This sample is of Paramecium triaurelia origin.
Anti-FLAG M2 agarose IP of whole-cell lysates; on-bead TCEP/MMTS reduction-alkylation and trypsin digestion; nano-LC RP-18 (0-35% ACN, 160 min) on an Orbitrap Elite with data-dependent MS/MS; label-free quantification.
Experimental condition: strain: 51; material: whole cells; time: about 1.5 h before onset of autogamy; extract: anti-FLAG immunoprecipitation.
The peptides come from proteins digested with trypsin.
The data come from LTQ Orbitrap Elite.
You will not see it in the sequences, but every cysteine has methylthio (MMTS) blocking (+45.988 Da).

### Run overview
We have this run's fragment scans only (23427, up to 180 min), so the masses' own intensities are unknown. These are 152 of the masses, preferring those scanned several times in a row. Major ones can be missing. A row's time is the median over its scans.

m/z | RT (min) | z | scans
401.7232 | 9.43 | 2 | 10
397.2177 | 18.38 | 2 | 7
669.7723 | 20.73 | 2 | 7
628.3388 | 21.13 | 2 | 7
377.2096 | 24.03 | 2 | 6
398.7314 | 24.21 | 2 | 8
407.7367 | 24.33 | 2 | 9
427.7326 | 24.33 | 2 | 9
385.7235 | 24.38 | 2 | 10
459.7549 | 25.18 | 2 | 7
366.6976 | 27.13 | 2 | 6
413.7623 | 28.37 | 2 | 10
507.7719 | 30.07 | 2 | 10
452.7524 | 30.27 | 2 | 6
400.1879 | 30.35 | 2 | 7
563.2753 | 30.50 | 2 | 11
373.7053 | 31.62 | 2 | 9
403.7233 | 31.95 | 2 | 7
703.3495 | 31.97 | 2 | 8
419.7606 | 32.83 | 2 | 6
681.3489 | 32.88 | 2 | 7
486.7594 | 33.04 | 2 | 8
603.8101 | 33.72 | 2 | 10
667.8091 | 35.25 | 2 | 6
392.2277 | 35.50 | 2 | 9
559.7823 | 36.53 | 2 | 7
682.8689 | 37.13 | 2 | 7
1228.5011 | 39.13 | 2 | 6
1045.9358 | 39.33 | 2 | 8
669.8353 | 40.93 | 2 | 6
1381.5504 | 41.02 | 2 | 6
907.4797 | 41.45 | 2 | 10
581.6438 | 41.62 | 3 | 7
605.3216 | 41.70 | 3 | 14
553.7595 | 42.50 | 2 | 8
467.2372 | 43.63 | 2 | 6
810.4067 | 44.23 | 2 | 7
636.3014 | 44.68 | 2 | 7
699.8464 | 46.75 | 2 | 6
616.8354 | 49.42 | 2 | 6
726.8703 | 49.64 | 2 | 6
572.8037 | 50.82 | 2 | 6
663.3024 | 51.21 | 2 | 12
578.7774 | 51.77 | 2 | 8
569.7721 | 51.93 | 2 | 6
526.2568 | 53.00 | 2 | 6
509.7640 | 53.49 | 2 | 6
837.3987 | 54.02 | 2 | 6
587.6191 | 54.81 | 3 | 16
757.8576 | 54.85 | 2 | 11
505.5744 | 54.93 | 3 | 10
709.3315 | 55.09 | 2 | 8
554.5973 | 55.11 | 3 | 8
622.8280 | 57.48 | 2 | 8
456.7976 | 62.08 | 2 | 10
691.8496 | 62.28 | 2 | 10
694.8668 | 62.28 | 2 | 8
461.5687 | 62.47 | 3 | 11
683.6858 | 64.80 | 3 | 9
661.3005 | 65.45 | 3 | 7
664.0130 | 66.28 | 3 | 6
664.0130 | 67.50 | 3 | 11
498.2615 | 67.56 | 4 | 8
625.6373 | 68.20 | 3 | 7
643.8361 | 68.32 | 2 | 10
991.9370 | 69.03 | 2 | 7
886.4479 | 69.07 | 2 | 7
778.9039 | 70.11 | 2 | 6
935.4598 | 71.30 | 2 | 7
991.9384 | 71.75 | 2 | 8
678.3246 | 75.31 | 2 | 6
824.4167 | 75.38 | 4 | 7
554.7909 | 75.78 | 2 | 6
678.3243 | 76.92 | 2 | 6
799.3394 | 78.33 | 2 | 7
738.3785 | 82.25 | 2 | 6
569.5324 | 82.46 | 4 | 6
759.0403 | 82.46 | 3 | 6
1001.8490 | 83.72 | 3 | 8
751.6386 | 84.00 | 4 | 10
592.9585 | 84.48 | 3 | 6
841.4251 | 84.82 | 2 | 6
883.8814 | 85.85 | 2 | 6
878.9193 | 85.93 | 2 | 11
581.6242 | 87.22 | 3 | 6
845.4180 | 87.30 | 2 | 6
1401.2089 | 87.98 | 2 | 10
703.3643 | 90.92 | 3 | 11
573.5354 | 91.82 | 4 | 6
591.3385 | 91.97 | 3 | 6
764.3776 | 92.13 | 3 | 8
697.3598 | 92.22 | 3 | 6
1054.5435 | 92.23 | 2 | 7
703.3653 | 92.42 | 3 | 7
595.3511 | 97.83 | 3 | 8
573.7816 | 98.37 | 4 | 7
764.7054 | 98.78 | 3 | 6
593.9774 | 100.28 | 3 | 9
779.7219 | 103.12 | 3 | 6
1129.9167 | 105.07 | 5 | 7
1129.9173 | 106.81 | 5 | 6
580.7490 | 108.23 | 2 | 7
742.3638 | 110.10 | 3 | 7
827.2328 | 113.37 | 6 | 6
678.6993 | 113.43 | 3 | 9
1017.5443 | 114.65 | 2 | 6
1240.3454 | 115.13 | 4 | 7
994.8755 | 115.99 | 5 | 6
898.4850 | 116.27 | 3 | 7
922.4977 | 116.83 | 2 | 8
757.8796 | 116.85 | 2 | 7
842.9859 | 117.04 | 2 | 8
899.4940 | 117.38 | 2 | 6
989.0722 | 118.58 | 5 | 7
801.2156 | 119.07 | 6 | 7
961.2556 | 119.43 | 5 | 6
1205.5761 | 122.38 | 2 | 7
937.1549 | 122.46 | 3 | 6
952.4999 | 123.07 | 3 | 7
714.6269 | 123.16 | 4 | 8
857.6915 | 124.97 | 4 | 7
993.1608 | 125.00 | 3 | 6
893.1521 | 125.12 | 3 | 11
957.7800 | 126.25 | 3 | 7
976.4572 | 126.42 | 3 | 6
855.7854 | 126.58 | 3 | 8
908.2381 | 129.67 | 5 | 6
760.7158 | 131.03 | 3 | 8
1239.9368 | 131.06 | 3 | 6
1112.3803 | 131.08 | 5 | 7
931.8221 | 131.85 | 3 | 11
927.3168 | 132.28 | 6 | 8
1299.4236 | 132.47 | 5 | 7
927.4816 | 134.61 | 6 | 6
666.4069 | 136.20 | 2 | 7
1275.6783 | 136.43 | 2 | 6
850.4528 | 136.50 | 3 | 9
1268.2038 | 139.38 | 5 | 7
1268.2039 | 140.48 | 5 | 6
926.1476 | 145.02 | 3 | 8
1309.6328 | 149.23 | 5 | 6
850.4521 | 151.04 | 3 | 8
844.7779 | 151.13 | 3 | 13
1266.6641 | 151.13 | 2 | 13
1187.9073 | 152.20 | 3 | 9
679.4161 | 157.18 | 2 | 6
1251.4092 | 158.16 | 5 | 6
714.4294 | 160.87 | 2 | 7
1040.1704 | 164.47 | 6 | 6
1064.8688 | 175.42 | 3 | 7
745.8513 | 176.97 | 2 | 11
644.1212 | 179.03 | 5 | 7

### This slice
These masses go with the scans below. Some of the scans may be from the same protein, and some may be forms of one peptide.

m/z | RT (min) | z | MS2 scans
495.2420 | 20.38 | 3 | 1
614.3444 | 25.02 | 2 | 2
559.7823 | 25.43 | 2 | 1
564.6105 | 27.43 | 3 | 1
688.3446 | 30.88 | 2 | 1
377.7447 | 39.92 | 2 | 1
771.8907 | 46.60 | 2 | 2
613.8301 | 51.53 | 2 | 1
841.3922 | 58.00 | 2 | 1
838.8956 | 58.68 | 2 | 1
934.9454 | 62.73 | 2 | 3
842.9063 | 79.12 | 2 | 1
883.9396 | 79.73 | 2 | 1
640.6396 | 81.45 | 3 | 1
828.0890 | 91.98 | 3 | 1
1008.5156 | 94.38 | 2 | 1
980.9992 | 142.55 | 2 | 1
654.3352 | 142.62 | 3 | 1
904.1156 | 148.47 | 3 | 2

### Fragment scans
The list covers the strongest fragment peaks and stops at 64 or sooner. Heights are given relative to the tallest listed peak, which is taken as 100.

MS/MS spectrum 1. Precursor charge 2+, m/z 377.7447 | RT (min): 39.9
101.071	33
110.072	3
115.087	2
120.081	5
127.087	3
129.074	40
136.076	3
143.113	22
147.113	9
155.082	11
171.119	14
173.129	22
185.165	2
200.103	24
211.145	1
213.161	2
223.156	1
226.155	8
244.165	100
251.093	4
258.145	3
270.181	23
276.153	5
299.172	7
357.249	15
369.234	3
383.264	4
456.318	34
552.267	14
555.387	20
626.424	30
Assignment: GAAVVIPK (near certain, 99%)
Source protein: 60S ribosomal protein L21 (POCTA_138.1.T0220282, A0A8S1VM50, Paramecium octaurelia)
Matched peaks:
101.071	a2
147.113	y1
185.165	int(VI-CO)
200.103	b3
211.145	int(IP)
213.161	int(VI)
226.155	y2-H2O
244.165	y2
270.181	int(AVV)
299.172	b4
357.249	y3
369.234	precursor-NH3++
383.264	int(AVVI)
456.318	y4
555.387	y5
626.424	y6

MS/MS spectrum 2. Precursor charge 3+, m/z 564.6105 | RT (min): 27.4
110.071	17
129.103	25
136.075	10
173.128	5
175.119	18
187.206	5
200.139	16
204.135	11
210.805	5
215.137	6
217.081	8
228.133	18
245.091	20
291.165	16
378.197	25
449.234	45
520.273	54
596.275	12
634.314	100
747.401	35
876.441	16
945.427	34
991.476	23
Assignment: RKEDATDELNAASSGK (near certain, 99%)
Source protein: Trichocyst matrix protein (POCTA_138.1.T0380235, A0A8S1U9J9, Paramecium octaurelia)
Matched peaks:
129.103	y1-H2O
200.139	int(LN-CO)
204.135	y2
217.081	int(TD)
228.133	int(LN)
291.165	y3
378.197	y4
449.234	y5
520.273	y6
634.314	y7
747.401	y8
876.441	y9
945.427	b8
991.476	y10

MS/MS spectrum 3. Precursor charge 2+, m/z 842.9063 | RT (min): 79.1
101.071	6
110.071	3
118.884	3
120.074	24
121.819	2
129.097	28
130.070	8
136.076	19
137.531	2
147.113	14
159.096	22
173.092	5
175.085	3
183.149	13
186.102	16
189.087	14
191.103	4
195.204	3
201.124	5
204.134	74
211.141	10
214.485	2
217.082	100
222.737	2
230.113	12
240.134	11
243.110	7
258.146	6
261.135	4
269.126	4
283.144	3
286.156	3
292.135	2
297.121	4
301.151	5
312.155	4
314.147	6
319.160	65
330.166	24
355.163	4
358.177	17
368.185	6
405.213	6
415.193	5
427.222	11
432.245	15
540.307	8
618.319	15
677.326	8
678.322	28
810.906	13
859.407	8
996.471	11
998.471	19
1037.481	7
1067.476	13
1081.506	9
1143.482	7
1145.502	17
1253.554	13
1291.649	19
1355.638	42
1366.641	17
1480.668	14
Assignment: unassigned

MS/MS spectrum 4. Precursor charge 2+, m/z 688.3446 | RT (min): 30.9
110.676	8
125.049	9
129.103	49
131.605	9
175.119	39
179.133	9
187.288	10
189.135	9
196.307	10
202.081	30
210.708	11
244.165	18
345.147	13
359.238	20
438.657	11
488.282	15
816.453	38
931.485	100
Assignment: NSDKDSQLELAR (near certain, 99%)
Source protein: TOG domain-containing protein (POCTA_138.1.T0340102, A0A8S1U4Z1, Paramecium octaurelia)
Matched peaks:
175.119	y1
202.081	b2
359.238	y3
488.282	y4
816.453	y7
931.485	y8

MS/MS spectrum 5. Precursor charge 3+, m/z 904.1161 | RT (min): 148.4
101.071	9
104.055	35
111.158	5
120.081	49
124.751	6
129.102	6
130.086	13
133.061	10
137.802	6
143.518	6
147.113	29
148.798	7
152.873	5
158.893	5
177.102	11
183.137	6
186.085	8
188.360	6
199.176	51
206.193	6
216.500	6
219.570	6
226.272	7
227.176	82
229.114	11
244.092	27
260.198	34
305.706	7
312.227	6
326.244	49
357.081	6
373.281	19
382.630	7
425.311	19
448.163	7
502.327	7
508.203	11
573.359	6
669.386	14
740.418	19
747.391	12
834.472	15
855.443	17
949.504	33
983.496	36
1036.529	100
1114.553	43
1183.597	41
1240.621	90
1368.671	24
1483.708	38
Assignment: LLVVDEADQMLDQGFSDNFAEILK (near certain, 99%)
Source protein: RNA helicase (POCTA_138.1.T0180329, A0A8S1T1Y6, Paramecium octaurelia)
Matched peaks:
101.071	Q immonium
104.055	M immonium
120.081	F immonium
129.102	y1-H2O
130.086	y1-NH3
147.113	y1
227.176	b2
244.092	int(DQ)
260.198	y2
312.227	int(LVV)
326.244	b3
373.281	y3
425.311	b4
502.327	y4
573.359	y5
669.386	b6
740.418	b7
834.472	y7
855.443	b8
949.504	y8
983.496	b9
1036.529	y9
1114.553	b10
1183.597	y10
1240.621	y11
1368.671	y12
1483.708	y13

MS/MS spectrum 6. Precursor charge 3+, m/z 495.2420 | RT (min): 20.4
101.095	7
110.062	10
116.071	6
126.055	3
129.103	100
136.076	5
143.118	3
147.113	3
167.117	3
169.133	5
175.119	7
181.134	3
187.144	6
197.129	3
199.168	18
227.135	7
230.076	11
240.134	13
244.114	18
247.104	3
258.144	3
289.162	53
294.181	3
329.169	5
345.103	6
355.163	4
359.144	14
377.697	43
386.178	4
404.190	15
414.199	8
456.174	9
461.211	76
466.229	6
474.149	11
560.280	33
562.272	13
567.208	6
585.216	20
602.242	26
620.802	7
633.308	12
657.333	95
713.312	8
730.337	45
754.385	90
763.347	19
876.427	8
Assignment: KDDNEKPPVGN(+0.98)GGR (near certain, 99%)
Source protein: Nuclear migration protein nudC (POCTA_138.1.T0140028, A0A8S1SM37, Paramecium octaurelia)
Matched peaks:
169.133	int(PV-CO)
175.119	y1
197.129	int(PV)
230.076	int(DN)
240.134	int(EK-H2O)
258.144	int(EK)
289.162	y3
294.181	int(PPV)
329.169	y7++
345.103	int(DDN)
377.697	y8++
386.178	y4-H2O
404.190	y4
414.199	b7++
456.174	b4-NH3
461.211	y5
466.229	int(PPVGN(+0.98))
474.149	int(DDNE)
560.280	y6
585.216	b5-NH3
602.242	b5
620.802	y12++
657.333	y7
713.312	b6-NH3
730.337	b6
754.385	y8

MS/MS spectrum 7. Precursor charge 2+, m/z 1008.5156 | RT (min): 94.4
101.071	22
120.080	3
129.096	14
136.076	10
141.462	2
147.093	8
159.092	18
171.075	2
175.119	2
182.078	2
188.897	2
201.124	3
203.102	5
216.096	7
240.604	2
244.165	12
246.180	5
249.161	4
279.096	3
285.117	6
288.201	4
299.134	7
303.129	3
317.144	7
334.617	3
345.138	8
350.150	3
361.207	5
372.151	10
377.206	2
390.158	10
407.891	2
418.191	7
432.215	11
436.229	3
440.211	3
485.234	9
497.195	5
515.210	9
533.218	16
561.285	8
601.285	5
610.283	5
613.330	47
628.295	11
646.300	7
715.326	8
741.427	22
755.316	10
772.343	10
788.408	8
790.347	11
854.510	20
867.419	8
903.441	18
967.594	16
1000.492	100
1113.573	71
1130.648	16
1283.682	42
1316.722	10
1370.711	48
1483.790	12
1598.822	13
Assignment: TSQTDLSGILPDNLEADVK (near certain, 99%)
Source protein: Nop domain-containing protein (POCTA_138.1.T0140128, A0A8S1STP0, Paramecium octaurelia)
Matched peaks:
101.071	Q immonium
171.075	b2-H2O
201.124	int(LS)
216.096	int(SQ)
246.180	y2
299.134	b3-H2O
317.144	b3
345.138	int(QTD)
361.207	y3
418.191	b4
440.211	int(LPDN)
515.210	b5-H2O
533.218	b5
561.285	y5
628.295	b6-H2O
646.300	b6
715.326	b7-H2O
772.343	b8-H2O
788.408	y7
790.347	b8
903.441	b9
1000.492	y9
1113.573	b11
1283.682	y12
1370.711	y13
1483.790	y14
1598.822	y15

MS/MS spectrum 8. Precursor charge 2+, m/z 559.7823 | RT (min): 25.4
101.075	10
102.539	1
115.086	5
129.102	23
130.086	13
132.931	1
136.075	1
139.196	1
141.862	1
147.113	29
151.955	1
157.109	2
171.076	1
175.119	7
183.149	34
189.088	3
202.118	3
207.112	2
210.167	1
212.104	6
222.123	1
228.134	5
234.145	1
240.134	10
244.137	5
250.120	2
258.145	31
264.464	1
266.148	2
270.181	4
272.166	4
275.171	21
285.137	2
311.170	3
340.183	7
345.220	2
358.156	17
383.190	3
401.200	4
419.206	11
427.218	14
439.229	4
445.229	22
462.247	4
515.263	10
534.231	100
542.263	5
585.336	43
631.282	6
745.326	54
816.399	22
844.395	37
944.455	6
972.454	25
Assignment: RFDDPNVQK (near certain, 99%)
Source protein: Uncharacterized protein (POCTA_138.1.T0620142, A0A8S1VD15, Paramecium octaurelia)
Matched peaks:
129.102	y1-H2O
130.086	y1-NH3
147.113	y1
212.104	int(PN)
228.134	int(VQ)
258.145	y2-NH3
275.171	y2
311.170	int(PNV)
419.206	b3
439.229	int(PNVQ)
534.231	b4
585.336	y5
631.282	b5
745.326	b6
816.399	a7
844.395	b7
944.455	y8-H2O
972.454	b8

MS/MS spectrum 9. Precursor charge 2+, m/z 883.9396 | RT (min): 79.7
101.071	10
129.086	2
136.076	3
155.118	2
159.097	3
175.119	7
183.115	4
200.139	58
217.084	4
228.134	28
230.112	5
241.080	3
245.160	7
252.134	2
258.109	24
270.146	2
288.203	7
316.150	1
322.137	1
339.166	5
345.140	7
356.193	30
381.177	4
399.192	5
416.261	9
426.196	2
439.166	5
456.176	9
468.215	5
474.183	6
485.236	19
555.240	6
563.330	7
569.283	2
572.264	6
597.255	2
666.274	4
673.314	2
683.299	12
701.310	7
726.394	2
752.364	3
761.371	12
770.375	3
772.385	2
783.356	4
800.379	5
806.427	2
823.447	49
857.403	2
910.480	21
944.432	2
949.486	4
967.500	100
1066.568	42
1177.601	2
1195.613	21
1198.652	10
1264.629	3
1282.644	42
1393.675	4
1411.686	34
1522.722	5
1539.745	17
Assignment: NIQESEVGSPYFQLR (near certain, 99%)
Source protein: Uncharacterized protein (POCTA_138.1.T1580072, A0A8S1YDL4, Paramecium octaurelia)
Matched peaks:
101.071	Q immonium
136.076	Y immonium
175.119	y1
200.139	a2
217.084	int(ES)
228.134	b2
230.112	int(QE-CO)
258.109	int(QE)
288.203	y2
316.150	int(SEV)
339.166	b3-NH3
345.140	int(QES)
356.193	b3
416.261	y3
474.183	int(QESE)
485.236	b4
555.240	b5-NH3
563.330	y4
572.264	b5
673.314	a6
683.299	b6-H2O
701.310	b6
726.394	y5
761.371	y13-H2O++
770.375	y13++
772.385	a7
783.356	b7-NH3
800.379	b7
806.427	y6-NH3
823.447	y6
857.403	b8
910.480	y7
944.432	b9
949.486	y8-H2O
967.500	y8
1066.568	y9
1177.601	y10-H2O
1195.613	y10
1264.629	y11-H2O
1282.644	y11
1393.675	y12-H2O
1411.686	y12
1522.722	y13-NH3
1539.745	y13

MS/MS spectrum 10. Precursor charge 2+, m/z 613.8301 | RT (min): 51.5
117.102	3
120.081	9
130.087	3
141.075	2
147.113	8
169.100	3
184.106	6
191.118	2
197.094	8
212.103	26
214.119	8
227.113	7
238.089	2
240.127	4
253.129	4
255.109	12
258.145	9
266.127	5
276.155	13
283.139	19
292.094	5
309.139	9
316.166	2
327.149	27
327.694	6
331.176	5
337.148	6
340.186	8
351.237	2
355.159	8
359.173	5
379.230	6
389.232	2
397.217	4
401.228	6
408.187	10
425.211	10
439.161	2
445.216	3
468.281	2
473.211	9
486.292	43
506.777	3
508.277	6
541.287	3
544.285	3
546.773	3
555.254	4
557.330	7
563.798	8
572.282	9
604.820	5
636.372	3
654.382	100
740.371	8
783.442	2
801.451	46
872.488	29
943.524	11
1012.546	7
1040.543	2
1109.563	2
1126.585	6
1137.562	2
Assignment: not identified

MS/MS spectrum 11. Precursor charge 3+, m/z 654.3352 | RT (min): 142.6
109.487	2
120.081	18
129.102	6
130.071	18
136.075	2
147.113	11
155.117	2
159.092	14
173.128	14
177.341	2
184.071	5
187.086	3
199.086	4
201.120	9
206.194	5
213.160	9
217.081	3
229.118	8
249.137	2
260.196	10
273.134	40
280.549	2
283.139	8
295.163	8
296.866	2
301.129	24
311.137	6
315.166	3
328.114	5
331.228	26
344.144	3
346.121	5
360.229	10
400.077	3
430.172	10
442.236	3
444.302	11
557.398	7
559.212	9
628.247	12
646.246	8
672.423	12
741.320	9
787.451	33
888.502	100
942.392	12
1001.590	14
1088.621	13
Assignment: NWEESLNSLTDDLIALK (near certain, 99%)
Source protein: Uncharacterized protein (POCTA_138.1.T1580072, A0A8S1YDL4, Paramecium octaurelia)
Matched peaks:
129.102	y1-H2O
147.113	y1
159.092	W immonium
217.081	int(ES)
229.118	int(DL)
260.196	y2
273.134	a2
301.129	b2
315.166	int(SLN)
328.114	int(EES-H2O)
331.228	y3
344.144	int(DDL)
346.121	int(EES)
430.172	b3
557.398	y5
559.212	b4
646.246	b5
672.423	y6
741.320	b6-H2O
787.451	y7
888.502	y8
942.392	b8-H2O
1001.590	y9
1088.621	y10

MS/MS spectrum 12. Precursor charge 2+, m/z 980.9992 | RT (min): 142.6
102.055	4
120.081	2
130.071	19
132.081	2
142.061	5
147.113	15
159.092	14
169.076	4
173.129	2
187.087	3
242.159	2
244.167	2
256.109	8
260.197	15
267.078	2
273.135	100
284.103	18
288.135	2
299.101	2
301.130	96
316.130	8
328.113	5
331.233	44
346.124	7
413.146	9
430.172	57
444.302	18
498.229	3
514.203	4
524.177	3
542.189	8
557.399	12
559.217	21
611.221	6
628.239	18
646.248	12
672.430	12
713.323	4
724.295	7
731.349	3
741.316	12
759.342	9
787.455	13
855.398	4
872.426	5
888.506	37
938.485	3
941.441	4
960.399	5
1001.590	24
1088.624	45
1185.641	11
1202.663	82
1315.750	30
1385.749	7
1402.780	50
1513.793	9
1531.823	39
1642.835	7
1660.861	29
The same neutral mass as scan 11, at another charge and at about the same time. Recurring here: that scan's y2, y3, y5, y6, y7, y8, y9 and y10.
Assignment: NWEESLNSLTDDLIALK (near certain, 99%)
Source protein: Uncharacterized protein (POCTA_138.1.T1580072, A0A8S1YDL4, Paramecium octaurelia)
Matched peaks:
102.055	E immonium
147.113	y1
159.092	W immonium
260.197	y2
273.135	a2
284.103	b2-NH3
288.135	int(WE-CO)
301.130	b2
316.130	int(WE)
328.113	int(EES-H2O)
331.233	y3
346.124	int(EES)
413.146	b3-NH3
430.172	b3
542.189	b4-NH3
557.399	y5
559.217	b4
628.239	b5-H2O
646.248	b5
672.430	y6
741.316	b6-H2O
787.455	y7
888.506	y8
960.399	b8
1001.590	y9
1088.624	y10
1185.641	y11-NH3
1202.663	y11
1315.750	y12
1385.749	y13-NH3
1402.780	y13
1531.823	y14
1660.861	y15

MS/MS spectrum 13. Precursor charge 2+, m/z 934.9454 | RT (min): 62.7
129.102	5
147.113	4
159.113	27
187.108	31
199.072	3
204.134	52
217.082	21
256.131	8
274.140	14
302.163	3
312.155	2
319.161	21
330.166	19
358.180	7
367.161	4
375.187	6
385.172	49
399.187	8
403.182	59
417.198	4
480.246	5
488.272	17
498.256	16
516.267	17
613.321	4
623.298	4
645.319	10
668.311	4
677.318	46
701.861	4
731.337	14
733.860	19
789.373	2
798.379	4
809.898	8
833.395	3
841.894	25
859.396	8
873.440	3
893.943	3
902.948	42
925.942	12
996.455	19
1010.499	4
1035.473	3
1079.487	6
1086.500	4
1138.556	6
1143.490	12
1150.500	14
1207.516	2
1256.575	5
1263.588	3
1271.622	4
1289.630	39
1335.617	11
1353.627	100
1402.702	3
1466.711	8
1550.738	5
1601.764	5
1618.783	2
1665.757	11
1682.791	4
Assignment: no confident match

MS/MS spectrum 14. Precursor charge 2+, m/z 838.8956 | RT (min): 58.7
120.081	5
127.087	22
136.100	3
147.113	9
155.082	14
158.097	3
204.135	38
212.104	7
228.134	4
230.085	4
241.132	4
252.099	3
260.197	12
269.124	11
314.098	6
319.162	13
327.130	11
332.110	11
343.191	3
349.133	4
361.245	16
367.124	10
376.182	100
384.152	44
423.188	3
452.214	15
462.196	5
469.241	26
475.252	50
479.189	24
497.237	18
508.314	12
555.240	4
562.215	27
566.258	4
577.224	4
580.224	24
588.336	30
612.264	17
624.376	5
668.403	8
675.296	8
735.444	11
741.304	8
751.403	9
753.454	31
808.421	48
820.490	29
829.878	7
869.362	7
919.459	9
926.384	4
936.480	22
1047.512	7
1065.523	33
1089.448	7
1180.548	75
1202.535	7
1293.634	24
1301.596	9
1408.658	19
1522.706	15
Assignment: GPNDLDEQGYLVGDGK (near certain, 99%)
Source protein: WDHD1/CFT4 second beta-propeller domain-containing protein (POCTA_138.1.T1440016, A0A8S1Y3V6, Paramecium octaurelia)
Matched peaks:
127.087	a2
147.113	y1
155.082	b2
204.135	y2
212.104	int(PN)
241.132	a3
252.099	b3-NH3
269.124	b3
319.162	y3
327.130	int(PND)
367.124	b4-NH3
376.182	y4
384.152	b4
469.241	a5
475.252	y5
497.237	b5
555.240	int(PNDLD)
588.336	y6
612.264	b6
741.304	b7
751.403	y7
808.421	y8
869.362	b8
919.459	y9-NH3
926.384	b9
936.480	y9
1047.512	y10-H2O
1065.523	y10
1089.448	b10
1180.548	y11
1202.535	b11
1293.634	y12
1301.596	b12
1408.658	y13
1522.706	y14

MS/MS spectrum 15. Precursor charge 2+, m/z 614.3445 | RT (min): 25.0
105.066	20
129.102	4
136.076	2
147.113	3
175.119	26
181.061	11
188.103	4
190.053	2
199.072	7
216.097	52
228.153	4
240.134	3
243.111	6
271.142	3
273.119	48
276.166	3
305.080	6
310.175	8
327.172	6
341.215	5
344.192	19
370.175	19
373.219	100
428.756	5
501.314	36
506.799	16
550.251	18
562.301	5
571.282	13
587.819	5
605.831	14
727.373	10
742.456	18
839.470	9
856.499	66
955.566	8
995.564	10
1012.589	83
Assignment: SQGVNQLKPTR (near certain, 99%)
Source protein: Ribosomal protein L15 (POCTA_138.1.T0290254, A0A8S1UJJ2, Paramecium octaurelia)
Matched peaks:
175.119	y1
188.103	a2
199.072	b2-NH3
216.097	b2
271.142	int(GVN)
273.119	b3
276.166	y2
373.219	y3
428.756	y7++
501.314	y4
506.799	y9++
605.831	precursor-NH3++
727.373	b7
742.456	y6
839.470	y7-NH3
856.499	y7
955.566	y8
995.564	y9-NH3
1012.589	y9

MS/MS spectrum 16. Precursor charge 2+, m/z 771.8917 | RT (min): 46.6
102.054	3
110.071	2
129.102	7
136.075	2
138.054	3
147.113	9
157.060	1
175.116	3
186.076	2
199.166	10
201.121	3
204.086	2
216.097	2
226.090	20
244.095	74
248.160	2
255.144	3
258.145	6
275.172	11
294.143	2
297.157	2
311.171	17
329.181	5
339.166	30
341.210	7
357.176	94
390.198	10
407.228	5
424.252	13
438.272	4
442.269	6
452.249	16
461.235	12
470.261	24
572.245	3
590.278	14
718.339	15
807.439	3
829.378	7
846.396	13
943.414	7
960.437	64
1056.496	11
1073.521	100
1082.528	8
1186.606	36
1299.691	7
Assignment: ENLILNQQEADQK (near certain, 99%)
Source protein: Trichocyst matrix protein (POCTA_138.1.T0380235, A0A8S1U9J9, Paramecium octaurelia)
Matched peaks:
102.054	a1
129.102	y1-H2O
147.113	y1
216.097	a2
244.095	b2
258.145	y2-NH3
275.172	y2
329.181	a3
339.166	b3-H2O
357.176	b3
390.198	y3
442.269	a4
452.249	b4-H2O
461.235	y4
470.261	b4
590.278	y5
718.339	y6
807.439	b7-H2O
846.396	y7
943.414	y8-NH3
960.437	y8
1056.496	y9-NH3
1073.521	y9
1186.606	y10
1299.691	y11

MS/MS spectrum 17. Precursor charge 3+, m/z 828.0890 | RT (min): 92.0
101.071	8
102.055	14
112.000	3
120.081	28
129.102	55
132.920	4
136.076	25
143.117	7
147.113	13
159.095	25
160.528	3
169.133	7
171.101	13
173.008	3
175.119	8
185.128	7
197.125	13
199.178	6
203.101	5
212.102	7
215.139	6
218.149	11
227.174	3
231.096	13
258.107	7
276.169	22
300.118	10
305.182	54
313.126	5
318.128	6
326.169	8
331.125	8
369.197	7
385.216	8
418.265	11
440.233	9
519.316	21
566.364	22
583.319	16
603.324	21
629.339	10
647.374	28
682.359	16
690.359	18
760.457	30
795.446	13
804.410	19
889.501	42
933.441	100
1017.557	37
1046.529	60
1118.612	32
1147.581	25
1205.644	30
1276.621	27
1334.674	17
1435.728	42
Assignment: RIDFASNEITESTQEIQTLSAK with an M+1 precursor (near certain, 99%)
Source protein: Trichocyst matrix protein (POCTA_138.1.T0380235, A0A8S1U9J9, Paramecium octaurelia)
Matched peaks:
101.071	Q immonium
102.055	E immonium
120.081	F immonium
129.102	y1-H2O
147.113	y1
203.101	int(TE-CO)
215.139	int(IT)
218.149	y2
231.096	int(TE)
258.107	int(QE)
300.118	int(TES-H2O)
305.182	y3
318.128	int(TES)
331.125	int(SNE)
385.216	b3
418.265	y4
519.316	y5
603.324	b5
647.374	y6
690.359	b6
760.457	y7
804.410	b7
889.501	y8
933.441	b8
1017.557	y9
1046.529	b9
1118.612	y10
1147.581	b10
1205.644	y11
1276.621	b11
1334.674	y12
1435.728	y13

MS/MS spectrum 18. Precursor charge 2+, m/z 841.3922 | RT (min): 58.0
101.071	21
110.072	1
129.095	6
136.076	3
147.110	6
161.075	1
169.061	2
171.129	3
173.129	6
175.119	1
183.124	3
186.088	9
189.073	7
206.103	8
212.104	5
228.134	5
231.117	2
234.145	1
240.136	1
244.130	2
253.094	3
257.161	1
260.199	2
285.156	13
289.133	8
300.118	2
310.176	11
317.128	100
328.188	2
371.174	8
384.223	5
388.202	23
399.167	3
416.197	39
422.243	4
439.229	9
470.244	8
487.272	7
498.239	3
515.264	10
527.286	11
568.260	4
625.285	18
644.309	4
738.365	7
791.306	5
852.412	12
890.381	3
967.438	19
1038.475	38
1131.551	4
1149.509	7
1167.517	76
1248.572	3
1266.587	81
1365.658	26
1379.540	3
Assignment: no reliable match

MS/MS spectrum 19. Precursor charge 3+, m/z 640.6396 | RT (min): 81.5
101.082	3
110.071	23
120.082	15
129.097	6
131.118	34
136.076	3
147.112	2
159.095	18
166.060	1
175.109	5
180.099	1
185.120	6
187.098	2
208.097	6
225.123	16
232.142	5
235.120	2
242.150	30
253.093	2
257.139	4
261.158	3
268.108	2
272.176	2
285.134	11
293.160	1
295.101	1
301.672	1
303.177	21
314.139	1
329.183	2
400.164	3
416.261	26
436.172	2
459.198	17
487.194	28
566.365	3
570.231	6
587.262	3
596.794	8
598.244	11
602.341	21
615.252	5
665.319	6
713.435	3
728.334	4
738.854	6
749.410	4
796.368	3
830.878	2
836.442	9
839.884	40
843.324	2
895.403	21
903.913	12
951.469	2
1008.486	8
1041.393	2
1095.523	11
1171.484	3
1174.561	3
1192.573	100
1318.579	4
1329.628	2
Assignment: not identified

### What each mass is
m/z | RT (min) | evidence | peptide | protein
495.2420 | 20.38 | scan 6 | KDDNEKPPVGN(+0.98)GGR | Nuclear migration protein nudC (A0A8S1SM37)
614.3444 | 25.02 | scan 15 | SQGVNQLKPTR | Ribosomal protein L15 (A0A8S1UJJ2)
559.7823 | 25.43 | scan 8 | RFDDPNVQK | Uncharacterized protein (A0A8S1VD15)
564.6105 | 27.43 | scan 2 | RKEDATDELNAASSGK | Trichocyst matrix protein (A0A8S1U9J9)
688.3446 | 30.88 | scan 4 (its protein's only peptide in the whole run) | NSDKDSQLELAR | TOG domain-containing protein (A0A8S1U4Z1) (rests on one peptide)
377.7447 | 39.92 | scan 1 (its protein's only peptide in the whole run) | GAAVVIPK | 60S ribosomal protein L21 (A0A8S1VM50) (rests on one peptide)
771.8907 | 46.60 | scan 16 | ENLILNQQEADQK | Trichocyst matrix protein (A0A8S1U9J9)
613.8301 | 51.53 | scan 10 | unknown | -
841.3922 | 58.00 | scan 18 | unknown | -
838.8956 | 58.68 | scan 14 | GPNDLDEQGYLVGDGK | WDHD1/CFT4 second beta-propeller domain-containing protein (A0A8S1Y3V6)
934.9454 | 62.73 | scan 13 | unknown | -
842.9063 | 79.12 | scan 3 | unknown | -
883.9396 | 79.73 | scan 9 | NIQESEVGSPYFQLR | Uncharacterized protein (A0A8S1YDL4)
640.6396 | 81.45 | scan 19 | unknown | -
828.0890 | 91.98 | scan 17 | RIDFASNEITESTQEIQTLSAK with an M+1 precursor | Trichocyst matrix protein (A0A8S1U9J9)
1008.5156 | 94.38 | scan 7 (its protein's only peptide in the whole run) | TSQTDLSGILPDNLEADVK | Nop domain-containing protein (A0A8S1STP0) (rests on one peptide)
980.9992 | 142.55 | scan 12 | NWEESLNSLTDDLIALK | Uncharacterized protein (A0A8S1YDL4)
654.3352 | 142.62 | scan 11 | NWEESLNSLTDDLIALK | Uncharacterized protein (A0A8S1YDL4)
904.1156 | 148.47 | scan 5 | LLVVDEADQMLDQGFSDNFAEILK | RNA helicase (A0A8S1T1Y6)

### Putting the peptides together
- Scans 2, 16 and 17: 3 peptides of Trichocyst matrix protein (POCTA_138.1.T0380235, A0A8S1U9J9, Paramecium octaurelia). These scans cover residues 71-83, 101-122 and 289-304 of its 356 residues.
- Scans 9, 11 and 12: 2 peptides of Uncharacterized protein (POCTA_138.1.T1580072, A0A8S1YDL4, Paramecium octaurelia). These scans cover residues 36-52 and 74-88 of its 168 residues.